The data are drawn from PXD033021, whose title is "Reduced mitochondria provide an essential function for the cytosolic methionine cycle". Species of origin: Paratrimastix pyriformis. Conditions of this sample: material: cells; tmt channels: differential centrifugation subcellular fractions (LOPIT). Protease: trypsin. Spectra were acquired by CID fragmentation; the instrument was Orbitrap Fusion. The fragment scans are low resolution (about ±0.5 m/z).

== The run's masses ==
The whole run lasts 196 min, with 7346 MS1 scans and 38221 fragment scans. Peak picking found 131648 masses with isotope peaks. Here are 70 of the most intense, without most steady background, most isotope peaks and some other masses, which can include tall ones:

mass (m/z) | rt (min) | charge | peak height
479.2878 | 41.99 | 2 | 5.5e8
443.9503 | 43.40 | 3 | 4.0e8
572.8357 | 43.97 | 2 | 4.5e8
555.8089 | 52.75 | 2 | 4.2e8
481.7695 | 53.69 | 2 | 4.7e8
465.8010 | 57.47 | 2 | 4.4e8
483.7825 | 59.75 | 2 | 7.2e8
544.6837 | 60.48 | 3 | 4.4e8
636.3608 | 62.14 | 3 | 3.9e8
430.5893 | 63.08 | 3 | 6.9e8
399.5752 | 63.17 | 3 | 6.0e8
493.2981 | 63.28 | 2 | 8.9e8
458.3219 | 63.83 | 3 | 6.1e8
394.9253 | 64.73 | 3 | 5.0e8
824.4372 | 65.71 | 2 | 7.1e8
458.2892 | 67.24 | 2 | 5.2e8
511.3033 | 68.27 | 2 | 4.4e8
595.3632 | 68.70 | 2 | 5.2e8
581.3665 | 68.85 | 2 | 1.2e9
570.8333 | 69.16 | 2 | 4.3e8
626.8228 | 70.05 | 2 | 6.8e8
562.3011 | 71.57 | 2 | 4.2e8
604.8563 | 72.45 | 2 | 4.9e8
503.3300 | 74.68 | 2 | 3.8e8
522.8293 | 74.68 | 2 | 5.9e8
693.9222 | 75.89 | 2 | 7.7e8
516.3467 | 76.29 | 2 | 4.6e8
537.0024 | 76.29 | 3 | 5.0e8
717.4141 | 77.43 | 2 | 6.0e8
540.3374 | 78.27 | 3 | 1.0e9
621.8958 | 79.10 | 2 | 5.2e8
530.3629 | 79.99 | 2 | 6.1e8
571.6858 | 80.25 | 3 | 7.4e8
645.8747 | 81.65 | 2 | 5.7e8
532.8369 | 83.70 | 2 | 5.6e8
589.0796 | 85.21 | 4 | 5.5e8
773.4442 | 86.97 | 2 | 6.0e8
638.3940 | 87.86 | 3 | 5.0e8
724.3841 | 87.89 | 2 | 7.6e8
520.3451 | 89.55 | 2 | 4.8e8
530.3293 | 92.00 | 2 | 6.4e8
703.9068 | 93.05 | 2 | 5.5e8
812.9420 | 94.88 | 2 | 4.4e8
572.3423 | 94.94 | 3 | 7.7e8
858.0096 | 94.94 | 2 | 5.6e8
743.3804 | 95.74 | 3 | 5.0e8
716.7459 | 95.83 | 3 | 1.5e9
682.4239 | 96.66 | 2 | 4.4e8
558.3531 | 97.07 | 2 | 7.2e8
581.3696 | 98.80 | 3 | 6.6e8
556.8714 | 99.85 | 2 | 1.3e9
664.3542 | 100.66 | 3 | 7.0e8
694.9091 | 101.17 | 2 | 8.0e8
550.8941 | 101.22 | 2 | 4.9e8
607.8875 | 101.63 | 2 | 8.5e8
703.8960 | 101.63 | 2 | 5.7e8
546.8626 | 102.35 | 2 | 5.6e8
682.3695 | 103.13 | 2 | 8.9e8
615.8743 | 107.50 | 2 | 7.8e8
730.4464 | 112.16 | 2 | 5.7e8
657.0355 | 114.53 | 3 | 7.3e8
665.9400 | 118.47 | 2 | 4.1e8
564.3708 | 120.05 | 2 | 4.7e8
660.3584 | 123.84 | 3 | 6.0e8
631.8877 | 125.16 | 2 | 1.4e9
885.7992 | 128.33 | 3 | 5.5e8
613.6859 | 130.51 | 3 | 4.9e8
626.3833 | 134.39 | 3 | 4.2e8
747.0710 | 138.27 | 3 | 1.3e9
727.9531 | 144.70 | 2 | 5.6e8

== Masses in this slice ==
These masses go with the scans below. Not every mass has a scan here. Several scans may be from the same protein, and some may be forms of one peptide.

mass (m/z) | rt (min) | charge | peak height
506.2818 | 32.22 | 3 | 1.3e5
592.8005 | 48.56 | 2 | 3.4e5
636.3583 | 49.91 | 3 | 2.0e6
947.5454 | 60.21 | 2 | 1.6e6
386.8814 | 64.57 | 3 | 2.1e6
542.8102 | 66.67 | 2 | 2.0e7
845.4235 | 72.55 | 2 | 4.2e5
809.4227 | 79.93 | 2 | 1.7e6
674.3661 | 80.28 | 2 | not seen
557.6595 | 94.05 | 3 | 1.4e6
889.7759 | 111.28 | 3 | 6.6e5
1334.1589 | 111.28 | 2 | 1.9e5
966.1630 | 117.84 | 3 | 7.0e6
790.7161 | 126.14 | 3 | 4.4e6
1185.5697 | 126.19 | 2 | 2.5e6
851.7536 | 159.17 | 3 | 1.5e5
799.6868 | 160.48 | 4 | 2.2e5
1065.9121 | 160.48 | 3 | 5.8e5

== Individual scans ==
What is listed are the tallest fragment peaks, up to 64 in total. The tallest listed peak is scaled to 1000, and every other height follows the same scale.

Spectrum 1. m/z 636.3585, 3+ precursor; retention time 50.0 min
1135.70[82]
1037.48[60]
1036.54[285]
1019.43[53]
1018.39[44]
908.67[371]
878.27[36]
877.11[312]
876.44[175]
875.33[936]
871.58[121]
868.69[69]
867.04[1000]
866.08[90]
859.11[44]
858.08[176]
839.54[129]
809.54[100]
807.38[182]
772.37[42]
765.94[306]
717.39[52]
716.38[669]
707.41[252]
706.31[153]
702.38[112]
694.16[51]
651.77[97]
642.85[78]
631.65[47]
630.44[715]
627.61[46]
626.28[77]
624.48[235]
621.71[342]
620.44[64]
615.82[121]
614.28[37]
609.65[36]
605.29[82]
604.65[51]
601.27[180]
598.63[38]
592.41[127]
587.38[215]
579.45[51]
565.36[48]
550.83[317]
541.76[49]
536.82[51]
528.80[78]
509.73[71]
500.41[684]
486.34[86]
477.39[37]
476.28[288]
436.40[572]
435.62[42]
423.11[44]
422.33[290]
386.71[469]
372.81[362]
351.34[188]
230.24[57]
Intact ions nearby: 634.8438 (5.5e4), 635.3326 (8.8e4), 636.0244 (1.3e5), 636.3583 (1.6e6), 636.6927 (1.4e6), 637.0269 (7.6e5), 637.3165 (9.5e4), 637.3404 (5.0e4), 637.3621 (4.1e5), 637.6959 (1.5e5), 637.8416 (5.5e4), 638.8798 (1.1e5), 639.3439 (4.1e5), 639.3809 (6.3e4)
Candidate: (tmt)-K(tmt)NAVQTTTEVSDR
Confidence: high, 99%
Annotation:
b12^2 867.04
precursor-H2O^3 630.44
b5^2 500.41
b9^2 716.38
b4^2 436.40
b3^2 386.71
b6^2 550.83
b10^2 765.94
y4 476.28
y9 1036.54
b9-H2O^2 707.41
b1 587.38
b2^2 351.34
y7 807.38
b7^2 601.27
b12-H2O^2 858.08
y6 706.31
b7-H2O^2 592.41
b4 871.58
b11^2 809.54
b8^2 or y12-H2O^2 651.77
y10 1135.70
y5 605.29
b8-H2O^2 642.85
y9-H2O^2 509.73
y9 13C 1037.48
y9-NH3 1019.43
b3 772.37
y4 13C 477.39

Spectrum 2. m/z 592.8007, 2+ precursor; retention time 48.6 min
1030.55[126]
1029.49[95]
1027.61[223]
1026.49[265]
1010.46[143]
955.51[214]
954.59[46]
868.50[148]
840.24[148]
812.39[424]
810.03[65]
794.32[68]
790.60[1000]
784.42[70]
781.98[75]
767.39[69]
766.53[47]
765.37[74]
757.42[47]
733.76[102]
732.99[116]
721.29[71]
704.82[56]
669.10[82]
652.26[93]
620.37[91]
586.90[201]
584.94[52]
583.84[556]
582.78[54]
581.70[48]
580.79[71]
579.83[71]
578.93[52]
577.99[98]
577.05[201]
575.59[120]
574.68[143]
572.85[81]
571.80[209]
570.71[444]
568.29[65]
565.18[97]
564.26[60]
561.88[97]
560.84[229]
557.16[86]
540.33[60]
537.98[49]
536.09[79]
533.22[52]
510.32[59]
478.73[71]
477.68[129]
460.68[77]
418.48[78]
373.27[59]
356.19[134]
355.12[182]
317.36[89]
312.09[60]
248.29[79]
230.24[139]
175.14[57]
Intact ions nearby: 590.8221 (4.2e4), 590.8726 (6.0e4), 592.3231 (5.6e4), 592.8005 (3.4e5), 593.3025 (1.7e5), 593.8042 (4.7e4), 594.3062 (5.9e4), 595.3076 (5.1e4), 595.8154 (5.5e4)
Candidate: (tmt)-STFSC(cam)PTR
Confidence: fairly high, 90%
Annotation:
precursor-H2O^2 583.84
b5 812.39
y3-H2O 355.12
y7 868.50
b7 1010.46
b3 565.18
b4 652.26
y5 620.37
b1 317.36
a5 784.42
y6 767.39
b5-H2O 794.32
y3 373.27
y1 175.14
y4 533.22

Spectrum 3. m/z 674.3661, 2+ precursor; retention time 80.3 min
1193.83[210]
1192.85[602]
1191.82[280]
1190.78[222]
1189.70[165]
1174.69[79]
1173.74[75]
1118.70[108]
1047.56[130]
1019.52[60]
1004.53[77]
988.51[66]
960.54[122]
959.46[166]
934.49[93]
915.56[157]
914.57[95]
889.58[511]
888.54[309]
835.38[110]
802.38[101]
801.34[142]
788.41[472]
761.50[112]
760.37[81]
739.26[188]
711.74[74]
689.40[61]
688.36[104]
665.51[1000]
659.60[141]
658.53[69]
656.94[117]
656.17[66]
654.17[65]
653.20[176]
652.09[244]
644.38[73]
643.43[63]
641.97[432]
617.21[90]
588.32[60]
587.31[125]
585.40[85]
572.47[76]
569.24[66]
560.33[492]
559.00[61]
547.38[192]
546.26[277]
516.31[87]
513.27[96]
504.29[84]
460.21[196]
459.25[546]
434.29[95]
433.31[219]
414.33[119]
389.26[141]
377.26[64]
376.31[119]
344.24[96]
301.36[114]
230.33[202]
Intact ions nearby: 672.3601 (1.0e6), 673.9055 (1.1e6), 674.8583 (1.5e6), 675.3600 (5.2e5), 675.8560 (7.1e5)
Candidate: (tmt)-AIVC(cam)DLSAGGR
Confidence: high, 99%
Annotation:
precursor-H2O^2 665.51
y6 560.33
b5 788.41
y10 1047.56
b2 414.33
b1 301.36
y8 835.38
b3 513.27
y9 934.49
b10 1173.74
b7 988.51

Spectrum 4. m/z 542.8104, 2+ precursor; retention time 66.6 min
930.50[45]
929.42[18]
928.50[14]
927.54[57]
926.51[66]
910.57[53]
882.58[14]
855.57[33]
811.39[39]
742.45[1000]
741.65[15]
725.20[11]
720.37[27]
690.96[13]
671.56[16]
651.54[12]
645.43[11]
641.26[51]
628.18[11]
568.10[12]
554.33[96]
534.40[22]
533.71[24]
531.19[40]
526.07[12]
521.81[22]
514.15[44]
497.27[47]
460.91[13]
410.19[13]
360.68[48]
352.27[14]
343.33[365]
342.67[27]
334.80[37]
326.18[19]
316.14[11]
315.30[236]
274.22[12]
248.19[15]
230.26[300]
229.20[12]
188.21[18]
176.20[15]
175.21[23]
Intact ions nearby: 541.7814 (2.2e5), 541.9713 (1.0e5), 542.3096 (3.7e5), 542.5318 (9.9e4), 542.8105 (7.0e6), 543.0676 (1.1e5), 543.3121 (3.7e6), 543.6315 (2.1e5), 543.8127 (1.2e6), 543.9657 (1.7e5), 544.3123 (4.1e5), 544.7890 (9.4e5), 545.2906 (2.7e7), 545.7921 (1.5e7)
Candidate: (tmt)-IPNPC(cam)VR
Confidence: fairly high, 95%
Annotation:
y6 742.45
b1 343.33
a1 315.30
b3 554.33
b6 910.57
y4 531.19
b5 811.39
y1 175.21
y2 274.22

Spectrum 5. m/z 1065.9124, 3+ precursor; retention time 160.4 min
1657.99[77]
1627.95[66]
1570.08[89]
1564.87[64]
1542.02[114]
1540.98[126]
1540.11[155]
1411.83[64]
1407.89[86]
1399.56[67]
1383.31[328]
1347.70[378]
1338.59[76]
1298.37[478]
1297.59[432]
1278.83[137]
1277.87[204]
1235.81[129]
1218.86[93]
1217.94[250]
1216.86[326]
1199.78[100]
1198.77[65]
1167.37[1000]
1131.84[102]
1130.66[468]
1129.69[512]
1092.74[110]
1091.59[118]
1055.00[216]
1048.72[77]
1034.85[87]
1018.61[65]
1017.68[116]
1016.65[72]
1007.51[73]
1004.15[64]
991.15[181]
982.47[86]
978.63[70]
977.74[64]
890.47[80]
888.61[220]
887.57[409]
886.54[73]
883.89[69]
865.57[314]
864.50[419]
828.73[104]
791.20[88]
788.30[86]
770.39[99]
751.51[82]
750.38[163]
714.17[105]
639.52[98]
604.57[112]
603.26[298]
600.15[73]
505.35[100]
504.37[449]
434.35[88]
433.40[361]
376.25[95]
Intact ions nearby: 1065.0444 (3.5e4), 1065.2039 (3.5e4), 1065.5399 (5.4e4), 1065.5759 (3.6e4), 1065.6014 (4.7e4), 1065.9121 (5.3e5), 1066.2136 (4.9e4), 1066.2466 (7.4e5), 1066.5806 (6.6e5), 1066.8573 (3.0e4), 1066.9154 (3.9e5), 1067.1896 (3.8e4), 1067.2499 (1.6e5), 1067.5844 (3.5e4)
Candidate: (tmt)-TTGEGLVEISPLLSYEGENLNFVAGK(tmt)
Confidence: high, 99%
Annotation:
b9 1129.69
y3 504.37
b22^2 1297.59
y6 864.50
b7 887.57
y2 433.40
b10 1216.86
y4 603.26
b10 13C 1217.94
b7 13C 888.61
y10 1277.87
y5 750.38
b13 1540.11
y10 13C 1278.83
b13 13C 1540.98
y8 1091.59
b12^2 714.17
y13^2 828.73
y3 13C 505.35
b6-H2O or b13^2 770.39
y10^2 639.52
y1 376.25
y12 1570.08
y2 13C 434.35
b6 788.30
y5 13C 751.51
b15-H2O^2 886.54
b8 1016.65
b10-H2O 1198.77
y7 977.74

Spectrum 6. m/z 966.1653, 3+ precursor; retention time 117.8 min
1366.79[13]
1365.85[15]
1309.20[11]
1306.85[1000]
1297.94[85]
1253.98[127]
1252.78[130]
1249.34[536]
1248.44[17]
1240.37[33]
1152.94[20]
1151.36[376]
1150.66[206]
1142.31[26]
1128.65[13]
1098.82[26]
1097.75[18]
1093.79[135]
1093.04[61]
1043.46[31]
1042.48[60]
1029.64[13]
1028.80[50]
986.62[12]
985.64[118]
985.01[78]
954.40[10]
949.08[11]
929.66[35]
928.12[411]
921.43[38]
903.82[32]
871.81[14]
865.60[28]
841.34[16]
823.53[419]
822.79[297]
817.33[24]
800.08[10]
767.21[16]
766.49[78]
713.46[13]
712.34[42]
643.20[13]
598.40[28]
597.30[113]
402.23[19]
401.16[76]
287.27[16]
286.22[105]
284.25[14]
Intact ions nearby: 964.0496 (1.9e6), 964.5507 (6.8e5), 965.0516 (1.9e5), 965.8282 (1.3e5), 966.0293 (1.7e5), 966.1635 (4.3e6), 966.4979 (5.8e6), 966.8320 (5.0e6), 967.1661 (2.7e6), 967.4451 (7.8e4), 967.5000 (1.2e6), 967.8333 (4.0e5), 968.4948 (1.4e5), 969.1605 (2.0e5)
Candidate: (tmt)-NAVQTTTEVSDRLPLNSEDPVDPAV
Confidence: fairly high, 90%
Annotation:
b15^2 928.12
b13^2 822.79
b19^2 1150.66
y12 1252.78
y6 597.30
y3 286.22
b22-NH3^2 1297.94
b16^2 985.01
b12^2 766.49
y4 401.16
b18^2 1093.04
y10 1042.48
b17^2 1028.80
y7 712.34
y10 13C 1043.46
y6 13C 598.40
y4 13C 402.23
y7 13C 713.46

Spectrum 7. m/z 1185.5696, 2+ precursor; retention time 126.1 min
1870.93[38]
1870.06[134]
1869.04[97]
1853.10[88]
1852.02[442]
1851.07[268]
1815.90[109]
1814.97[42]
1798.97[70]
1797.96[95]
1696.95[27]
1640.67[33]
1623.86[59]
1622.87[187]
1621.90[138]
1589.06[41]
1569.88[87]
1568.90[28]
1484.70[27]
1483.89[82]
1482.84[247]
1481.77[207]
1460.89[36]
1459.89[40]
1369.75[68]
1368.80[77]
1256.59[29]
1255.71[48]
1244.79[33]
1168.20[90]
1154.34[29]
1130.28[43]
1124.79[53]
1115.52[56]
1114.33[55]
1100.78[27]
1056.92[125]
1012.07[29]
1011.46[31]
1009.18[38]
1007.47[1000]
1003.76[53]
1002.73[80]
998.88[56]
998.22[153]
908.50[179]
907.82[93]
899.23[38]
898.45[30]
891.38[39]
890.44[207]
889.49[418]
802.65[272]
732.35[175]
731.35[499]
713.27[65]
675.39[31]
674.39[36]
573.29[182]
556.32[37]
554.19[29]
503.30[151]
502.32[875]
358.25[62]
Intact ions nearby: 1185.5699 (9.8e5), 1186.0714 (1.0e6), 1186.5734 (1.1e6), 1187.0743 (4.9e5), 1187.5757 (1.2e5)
Candidate: (ac)-TDVPTPEESQELLSAGTAPTER
Confidence: high, 99%
Annotation:
y19^2 1007.47
y4 502.32
y7 731.35
b18-NH3 1852.02
y9 889.49
y8 802.65
b18-H2O 1851.07
y9 13C 890.44
b13 1481.77
b15-NH3 1622.87
y5 573.29
y7 13C 732.35
y19-H2O^2 or b9 998.22
y4 13C 503.30
b15-H2O 1621.90
b18 13C 1870.06
y20^2 1056.92
b18 1869.04
b17 1797.96
y17^2 907.82
b18-NH3 13C 1853.10
y10 1002.73
b12 1368.80
b17 13C 1798.97
b12 13C 1369.75
y7-H2O 713.27
b3 358.25
b15-NH3 13C 1623.86
y11 1115.52
y21^2 1114.33
y10 13C 1003.76
b11 1255.71
y17 1814.97
y14 1459.89
y6 674.39
y14 13C 1460.89
y12 1244.79
b11 13C 1256.59
b14 1568.90
b16 1696.95

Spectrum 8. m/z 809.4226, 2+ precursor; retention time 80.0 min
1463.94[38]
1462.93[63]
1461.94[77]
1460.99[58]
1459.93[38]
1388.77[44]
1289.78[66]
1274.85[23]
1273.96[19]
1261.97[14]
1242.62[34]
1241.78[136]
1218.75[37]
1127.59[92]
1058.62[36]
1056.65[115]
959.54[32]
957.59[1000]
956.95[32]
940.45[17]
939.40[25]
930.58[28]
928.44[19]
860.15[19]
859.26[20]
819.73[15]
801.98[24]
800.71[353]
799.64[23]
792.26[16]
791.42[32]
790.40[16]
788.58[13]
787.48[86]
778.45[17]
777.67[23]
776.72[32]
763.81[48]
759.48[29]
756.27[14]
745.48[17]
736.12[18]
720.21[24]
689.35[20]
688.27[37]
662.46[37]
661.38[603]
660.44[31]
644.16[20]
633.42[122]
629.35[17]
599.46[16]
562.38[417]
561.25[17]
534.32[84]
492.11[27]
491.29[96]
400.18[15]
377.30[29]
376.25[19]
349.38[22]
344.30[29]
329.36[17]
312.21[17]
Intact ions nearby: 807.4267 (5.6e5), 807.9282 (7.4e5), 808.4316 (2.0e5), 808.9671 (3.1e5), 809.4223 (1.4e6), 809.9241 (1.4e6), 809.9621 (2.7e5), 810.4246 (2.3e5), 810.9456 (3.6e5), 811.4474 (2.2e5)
Candidate: (tmt)-FNAVPTAGAC(cam)APGR
Confidence: high, 99%
Annotation:
y10 957.59
b4 661.38
b3 562.38
precursor-H2O^2 800.71
y13 1241.78
a4 633.42
y11 1056.65
b2 491.29
y12 1127.59
a3 534.32
b11 1289.78
b4 13C 662.46
y7 688.27
b10 1218.75
b9 1058.62
y13 13C 1242.62
a8 959.54
b1 377.30
y8 759.48
b7 930.58
b2 13C 492.11
y10-H2O 939.40
a1 349.38
y7 13C 689.35

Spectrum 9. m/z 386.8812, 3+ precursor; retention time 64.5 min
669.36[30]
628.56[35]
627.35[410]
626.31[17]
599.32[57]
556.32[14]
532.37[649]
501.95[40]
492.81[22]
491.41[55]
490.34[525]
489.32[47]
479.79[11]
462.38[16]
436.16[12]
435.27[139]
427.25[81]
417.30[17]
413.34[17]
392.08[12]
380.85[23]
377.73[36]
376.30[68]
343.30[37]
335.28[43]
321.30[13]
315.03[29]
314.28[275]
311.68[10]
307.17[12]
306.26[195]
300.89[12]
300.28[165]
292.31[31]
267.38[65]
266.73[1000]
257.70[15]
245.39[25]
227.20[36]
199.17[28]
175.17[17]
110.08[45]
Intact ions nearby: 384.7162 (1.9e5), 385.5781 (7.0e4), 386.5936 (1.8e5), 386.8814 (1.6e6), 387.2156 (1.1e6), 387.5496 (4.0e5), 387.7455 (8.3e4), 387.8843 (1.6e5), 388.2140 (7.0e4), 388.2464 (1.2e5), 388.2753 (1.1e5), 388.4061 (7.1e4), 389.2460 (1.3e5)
Candidate: (tmt)-LFHPEMR
Confidence: high, 99%
Annotation:
y4^2 266.73
y4 532.37
b2 490.34
b3 627.35
b3^2 314.28
y2 306.26
y3 435.27
b5^2 427.25
b2 13C 491.41
immonium H 110.08
y5^2 335.28
b1 343.30
y5 669.36
b6^2 492.81
y3 13C 436.16

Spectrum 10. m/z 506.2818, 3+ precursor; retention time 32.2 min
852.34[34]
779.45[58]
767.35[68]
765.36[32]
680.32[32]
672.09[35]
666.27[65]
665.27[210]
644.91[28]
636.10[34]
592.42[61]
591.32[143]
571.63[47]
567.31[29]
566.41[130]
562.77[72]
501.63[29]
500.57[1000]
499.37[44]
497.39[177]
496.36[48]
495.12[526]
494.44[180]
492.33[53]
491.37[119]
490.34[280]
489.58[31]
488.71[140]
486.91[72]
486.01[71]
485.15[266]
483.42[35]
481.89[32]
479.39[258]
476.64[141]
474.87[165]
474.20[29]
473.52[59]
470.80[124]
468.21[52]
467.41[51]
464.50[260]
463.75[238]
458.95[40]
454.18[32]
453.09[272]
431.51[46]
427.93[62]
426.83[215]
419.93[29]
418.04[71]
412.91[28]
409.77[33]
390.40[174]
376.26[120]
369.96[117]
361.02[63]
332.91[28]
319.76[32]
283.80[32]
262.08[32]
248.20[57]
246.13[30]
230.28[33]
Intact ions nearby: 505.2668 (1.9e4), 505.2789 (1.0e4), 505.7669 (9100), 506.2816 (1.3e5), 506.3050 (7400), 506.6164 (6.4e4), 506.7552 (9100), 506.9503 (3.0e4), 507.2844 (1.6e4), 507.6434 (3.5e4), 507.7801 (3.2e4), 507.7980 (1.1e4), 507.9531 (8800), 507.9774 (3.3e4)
Candidate: (tmt)-HGAAVNM(ox)TNK(tmt)
Confidence: high, 99%
Annotation:
precursor-H2O^3 500.57
b3 495.12
y2 490.34
b7^2 463.75
y5^2 426.83
b5 665.27
b6^2 390.40
y3 591.32
y6^2 476.64
b4 566.41
y1 376.26
y2 13C 491.37
y4^2 369.96
b5 13C 666.27
y3 13C 592.42
b6 779.45
y5 852.34
b4 13C 567.31

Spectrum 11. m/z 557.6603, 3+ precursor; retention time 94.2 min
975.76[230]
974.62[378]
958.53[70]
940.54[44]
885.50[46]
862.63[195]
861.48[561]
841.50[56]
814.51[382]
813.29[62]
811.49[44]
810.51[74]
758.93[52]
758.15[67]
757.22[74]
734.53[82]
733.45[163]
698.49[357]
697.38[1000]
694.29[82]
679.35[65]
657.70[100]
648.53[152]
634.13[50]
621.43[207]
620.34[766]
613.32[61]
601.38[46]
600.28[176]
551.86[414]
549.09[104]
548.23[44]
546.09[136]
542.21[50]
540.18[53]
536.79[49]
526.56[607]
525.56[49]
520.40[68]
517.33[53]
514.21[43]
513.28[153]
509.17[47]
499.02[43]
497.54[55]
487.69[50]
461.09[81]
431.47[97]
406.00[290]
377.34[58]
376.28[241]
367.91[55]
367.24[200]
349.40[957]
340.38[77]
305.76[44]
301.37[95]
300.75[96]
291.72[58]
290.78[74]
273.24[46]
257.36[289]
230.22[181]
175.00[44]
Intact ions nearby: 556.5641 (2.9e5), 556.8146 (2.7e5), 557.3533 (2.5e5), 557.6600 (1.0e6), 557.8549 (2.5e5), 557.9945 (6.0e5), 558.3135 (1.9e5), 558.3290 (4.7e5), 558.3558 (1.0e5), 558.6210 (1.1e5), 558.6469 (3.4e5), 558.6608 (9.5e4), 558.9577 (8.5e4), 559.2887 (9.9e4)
Candidate: (tmt)-GAFDIQLPSHK(tmt)
Confidence: high, 99%
Annotation:
y4 697.38
y4^2 349.40
b4 620.34
y7^2 526.56
b6 861.48
precursor-H2O^3 551.86
b7 974.62
y4 13C 698.49
y5^2 406.00
y2^2 257.36
y1 376.28
b7 13C 975.76
b4 13C 621.43
b5^2 367.24
b6 13C 862.63
y3 600.28
b5 733.45
y2 513.28
b10^2 or y9-H2O^2 648.53
y9^2 657.70
b6^2 431.47
y3^2 300.75
b5 13C 734.53
y5 810.51
y4-H2O 679.35
y1 13C 377.34
y3 13C 601.38
y5 13C 811.49
y2 13C 514.21

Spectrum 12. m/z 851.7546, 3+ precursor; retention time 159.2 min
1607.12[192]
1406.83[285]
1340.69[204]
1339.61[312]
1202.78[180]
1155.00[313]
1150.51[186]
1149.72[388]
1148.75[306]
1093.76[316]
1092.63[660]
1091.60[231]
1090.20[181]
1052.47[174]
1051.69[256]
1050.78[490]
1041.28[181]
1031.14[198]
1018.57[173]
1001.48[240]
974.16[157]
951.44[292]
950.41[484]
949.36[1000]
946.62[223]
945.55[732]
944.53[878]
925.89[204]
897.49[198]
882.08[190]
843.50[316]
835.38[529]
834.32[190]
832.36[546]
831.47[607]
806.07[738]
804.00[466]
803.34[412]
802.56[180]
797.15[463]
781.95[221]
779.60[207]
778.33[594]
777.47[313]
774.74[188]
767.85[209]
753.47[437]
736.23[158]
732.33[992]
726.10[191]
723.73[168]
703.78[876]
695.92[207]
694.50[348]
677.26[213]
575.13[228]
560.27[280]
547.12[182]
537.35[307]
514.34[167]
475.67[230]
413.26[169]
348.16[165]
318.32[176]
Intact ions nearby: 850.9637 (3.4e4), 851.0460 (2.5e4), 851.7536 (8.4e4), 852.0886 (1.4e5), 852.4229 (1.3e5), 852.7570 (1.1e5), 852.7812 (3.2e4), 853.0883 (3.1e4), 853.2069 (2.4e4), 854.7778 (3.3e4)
Candidate: no peptide assigned

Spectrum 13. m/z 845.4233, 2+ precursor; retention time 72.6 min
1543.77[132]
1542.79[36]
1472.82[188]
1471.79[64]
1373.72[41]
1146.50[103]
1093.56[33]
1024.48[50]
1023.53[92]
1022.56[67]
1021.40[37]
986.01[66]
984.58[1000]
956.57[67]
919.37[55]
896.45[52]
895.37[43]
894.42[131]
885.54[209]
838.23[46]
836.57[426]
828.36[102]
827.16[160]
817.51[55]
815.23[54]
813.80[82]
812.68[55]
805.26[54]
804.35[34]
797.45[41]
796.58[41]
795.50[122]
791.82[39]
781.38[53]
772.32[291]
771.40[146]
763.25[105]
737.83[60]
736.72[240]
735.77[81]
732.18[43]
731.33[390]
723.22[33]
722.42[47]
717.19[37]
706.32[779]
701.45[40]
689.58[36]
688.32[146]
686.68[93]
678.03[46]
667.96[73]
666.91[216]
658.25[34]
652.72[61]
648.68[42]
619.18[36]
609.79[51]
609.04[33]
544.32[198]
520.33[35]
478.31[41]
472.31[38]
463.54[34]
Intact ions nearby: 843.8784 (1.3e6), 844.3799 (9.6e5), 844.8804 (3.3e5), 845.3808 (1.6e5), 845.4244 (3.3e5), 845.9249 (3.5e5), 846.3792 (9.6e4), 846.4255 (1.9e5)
Candidate: no peptide assigned

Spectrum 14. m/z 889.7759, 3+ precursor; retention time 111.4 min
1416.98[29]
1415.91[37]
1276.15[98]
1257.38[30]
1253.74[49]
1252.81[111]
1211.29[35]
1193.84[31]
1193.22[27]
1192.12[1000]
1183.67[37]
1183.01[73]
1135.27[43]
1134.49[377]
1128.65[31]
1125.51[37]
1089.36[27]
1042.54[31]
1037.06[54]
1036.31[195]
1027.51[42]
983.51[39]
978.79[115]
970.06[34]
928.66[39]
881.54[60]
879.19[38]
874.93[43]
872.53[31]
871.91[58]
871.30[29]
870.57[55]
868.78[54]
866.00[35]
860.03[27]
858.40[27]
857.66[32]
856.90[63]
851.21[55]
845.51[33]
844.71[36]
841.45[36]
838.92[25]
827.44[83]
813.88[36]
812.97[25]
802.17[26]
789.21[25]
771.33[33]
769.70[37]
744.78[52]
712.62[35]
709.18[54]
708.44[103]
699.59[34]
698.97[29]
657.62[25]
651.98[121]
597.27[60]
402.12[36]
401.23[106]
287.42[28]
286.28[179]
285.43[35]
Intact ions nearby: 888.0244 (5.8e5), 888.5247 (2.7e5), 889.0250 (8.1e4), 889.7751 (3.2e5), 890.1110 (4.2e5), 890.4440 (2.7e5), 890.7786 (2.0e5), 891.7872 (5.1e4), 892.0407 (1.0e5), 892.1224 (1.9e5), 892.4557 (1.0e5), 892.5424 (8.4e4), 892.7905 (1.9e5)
Compared with scan 6, the neutral mass is about 229.17 Da lighter. Recurring here: scan 6's y3, y4, y10 and y12. Shifted by that mass, divided by the ion's charge: that scan's b12^2 to 651.98, b13^2 to 708.44, b16^2 to 870.57, b18^2 to 978.79, b19^2 to 1036.31.
Candidate: NAVQTTTEVSDRLPLNSEDPVDPAV
Confidence: high, 99%
Annotation:
b21^2 1134.49
b19^2 1036.31
y3 286.28
b12^2 651.98
b18^2 978.79
y12 1252.81
y4 401.23
b13^2 708.44
b8-H2O 827.44
b16^2 870.57
y12 13C 1253.74
y9 928.66
b13 1415.91
y8 841.45
y4 13C 402.12
y10 1042.54
b13 13C 1416.98

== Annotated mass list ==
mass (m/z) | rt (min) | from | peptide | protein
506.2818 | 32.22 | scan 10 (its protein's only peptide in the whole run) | (tmt)-HGAAVNM(ox)TNK(tmt) | Ankyrin repeat (A0ABQ8UHX5) (rests on one peptide)
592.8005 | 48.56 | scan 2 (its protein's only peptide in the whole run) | (tmt)-STFSC(cam)PTR | EGF-like domain-containing protein (A0ABQ8UL61) (rests on one peptide)
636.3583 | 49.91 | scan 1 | (tmt)-K(tmt)NAVQTTTEVSDR | Glycoside-Pentoside-Hexuronide:Cation Symporter (MFS) (A0ABQ8UY63)
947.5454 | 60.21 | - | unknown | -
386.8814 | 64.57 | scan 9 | (tmt)-LFHPEMR | Galactokinase (A0ABQ8UHN6)
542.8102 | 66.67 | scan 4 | (tmt)-IPNPC(cam)VR | Glycoside-Pentoside-Hexuronide:Cation Symporter (MFS) (A0ABQ8UY63)
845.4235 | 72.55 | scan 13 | unknown | -
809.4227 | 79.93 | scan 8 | (tmt)-FNAVPTAGAC(cam)APGR | Galactokinase (A0ABQ8UHN6)
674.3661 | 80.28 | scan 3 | (tmt)-AIVC(cam)DLSAGGR | Glycoside-Pentoside-Hexuronide:Cation Symporter (MFS) (A0ABQ8UY63)
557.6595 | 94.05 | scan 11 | (tmt)-GAFDIQLPSHK(tmt) | histone acetyltransferase (A0ABQ8UGN5)
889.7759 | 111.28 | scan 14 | NAVQTTTEVSDRLPLNSEDPVDPAV | Glycoside-Pentoside-Hexuronide:Cation Symporter (MFS) (A0ABQ8UY63)
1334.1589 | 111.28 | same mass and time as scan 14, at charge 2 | NAVQTTTEVSDRLPLNSEDPVDPAV | Glycoside-Pentoside-Hexuronide:Cation Symporter (MFS) (A0ABQ8UY63)
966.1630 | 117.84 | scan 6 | (tmt)-NAVQTTTEVSDRLPLNSEDPVDPAV | Glycoside-Pentoside-Hexuronide:Cation Symporter (MFS) (A0ABQ8UY63)
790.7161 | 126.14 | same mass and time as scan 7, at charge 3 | (ac)-TDVPTPEESQELLSAGTAPTER | Glycoside-Pentoside-Hexuronide:Cation Symporter (MFS) (A0ABQ8UY63)
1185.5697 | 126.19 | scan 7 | (ac)-TDVPTPEESQELLSAGTAPTER | Glycoside-Pentoside-Hexuronide:Cation Symporter (MFS) (A0ABQ8UY63)
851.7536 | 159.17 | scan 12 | unknown | -
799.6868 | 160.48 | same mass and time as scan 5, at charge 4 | (tmt)-TTGEGLVEISPLLSYEGENLNFVAGK(tmt) | histone acetyltransferase (A0ABQ8UGN5)
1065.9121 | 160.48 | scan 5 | (tmt)-TTGEGLVEISPLLSYEGENLNFVAGK(tmt) | histone acetyltransferase (A0ABQ8UGN5)

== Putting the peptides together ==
- Scans 1, 3, 4, 6, 7 and 14: 5 peptides of Glycoside-Pentoside-Hexuronide:Cation Symporter (MFS) (PAPYR_945, A0ABQ8UY63). These scans cover residues 2-23, 158-168, 232-238 and 489-514 of its 514 residues.
- Scans 5 and 11: 2 peptides of histone acetyltransferase (PAPYR_7784, A0ABQ8UGN5). These scans cover residues 94-104 and 412-437 of its 1547 residues.
- Scans 8 and 9: 2 peptides of Galactokinase (PAPYR_6471, A0ABQ8UHN6). These scans cover residues 16-29 and 160-166 of its 467 residues.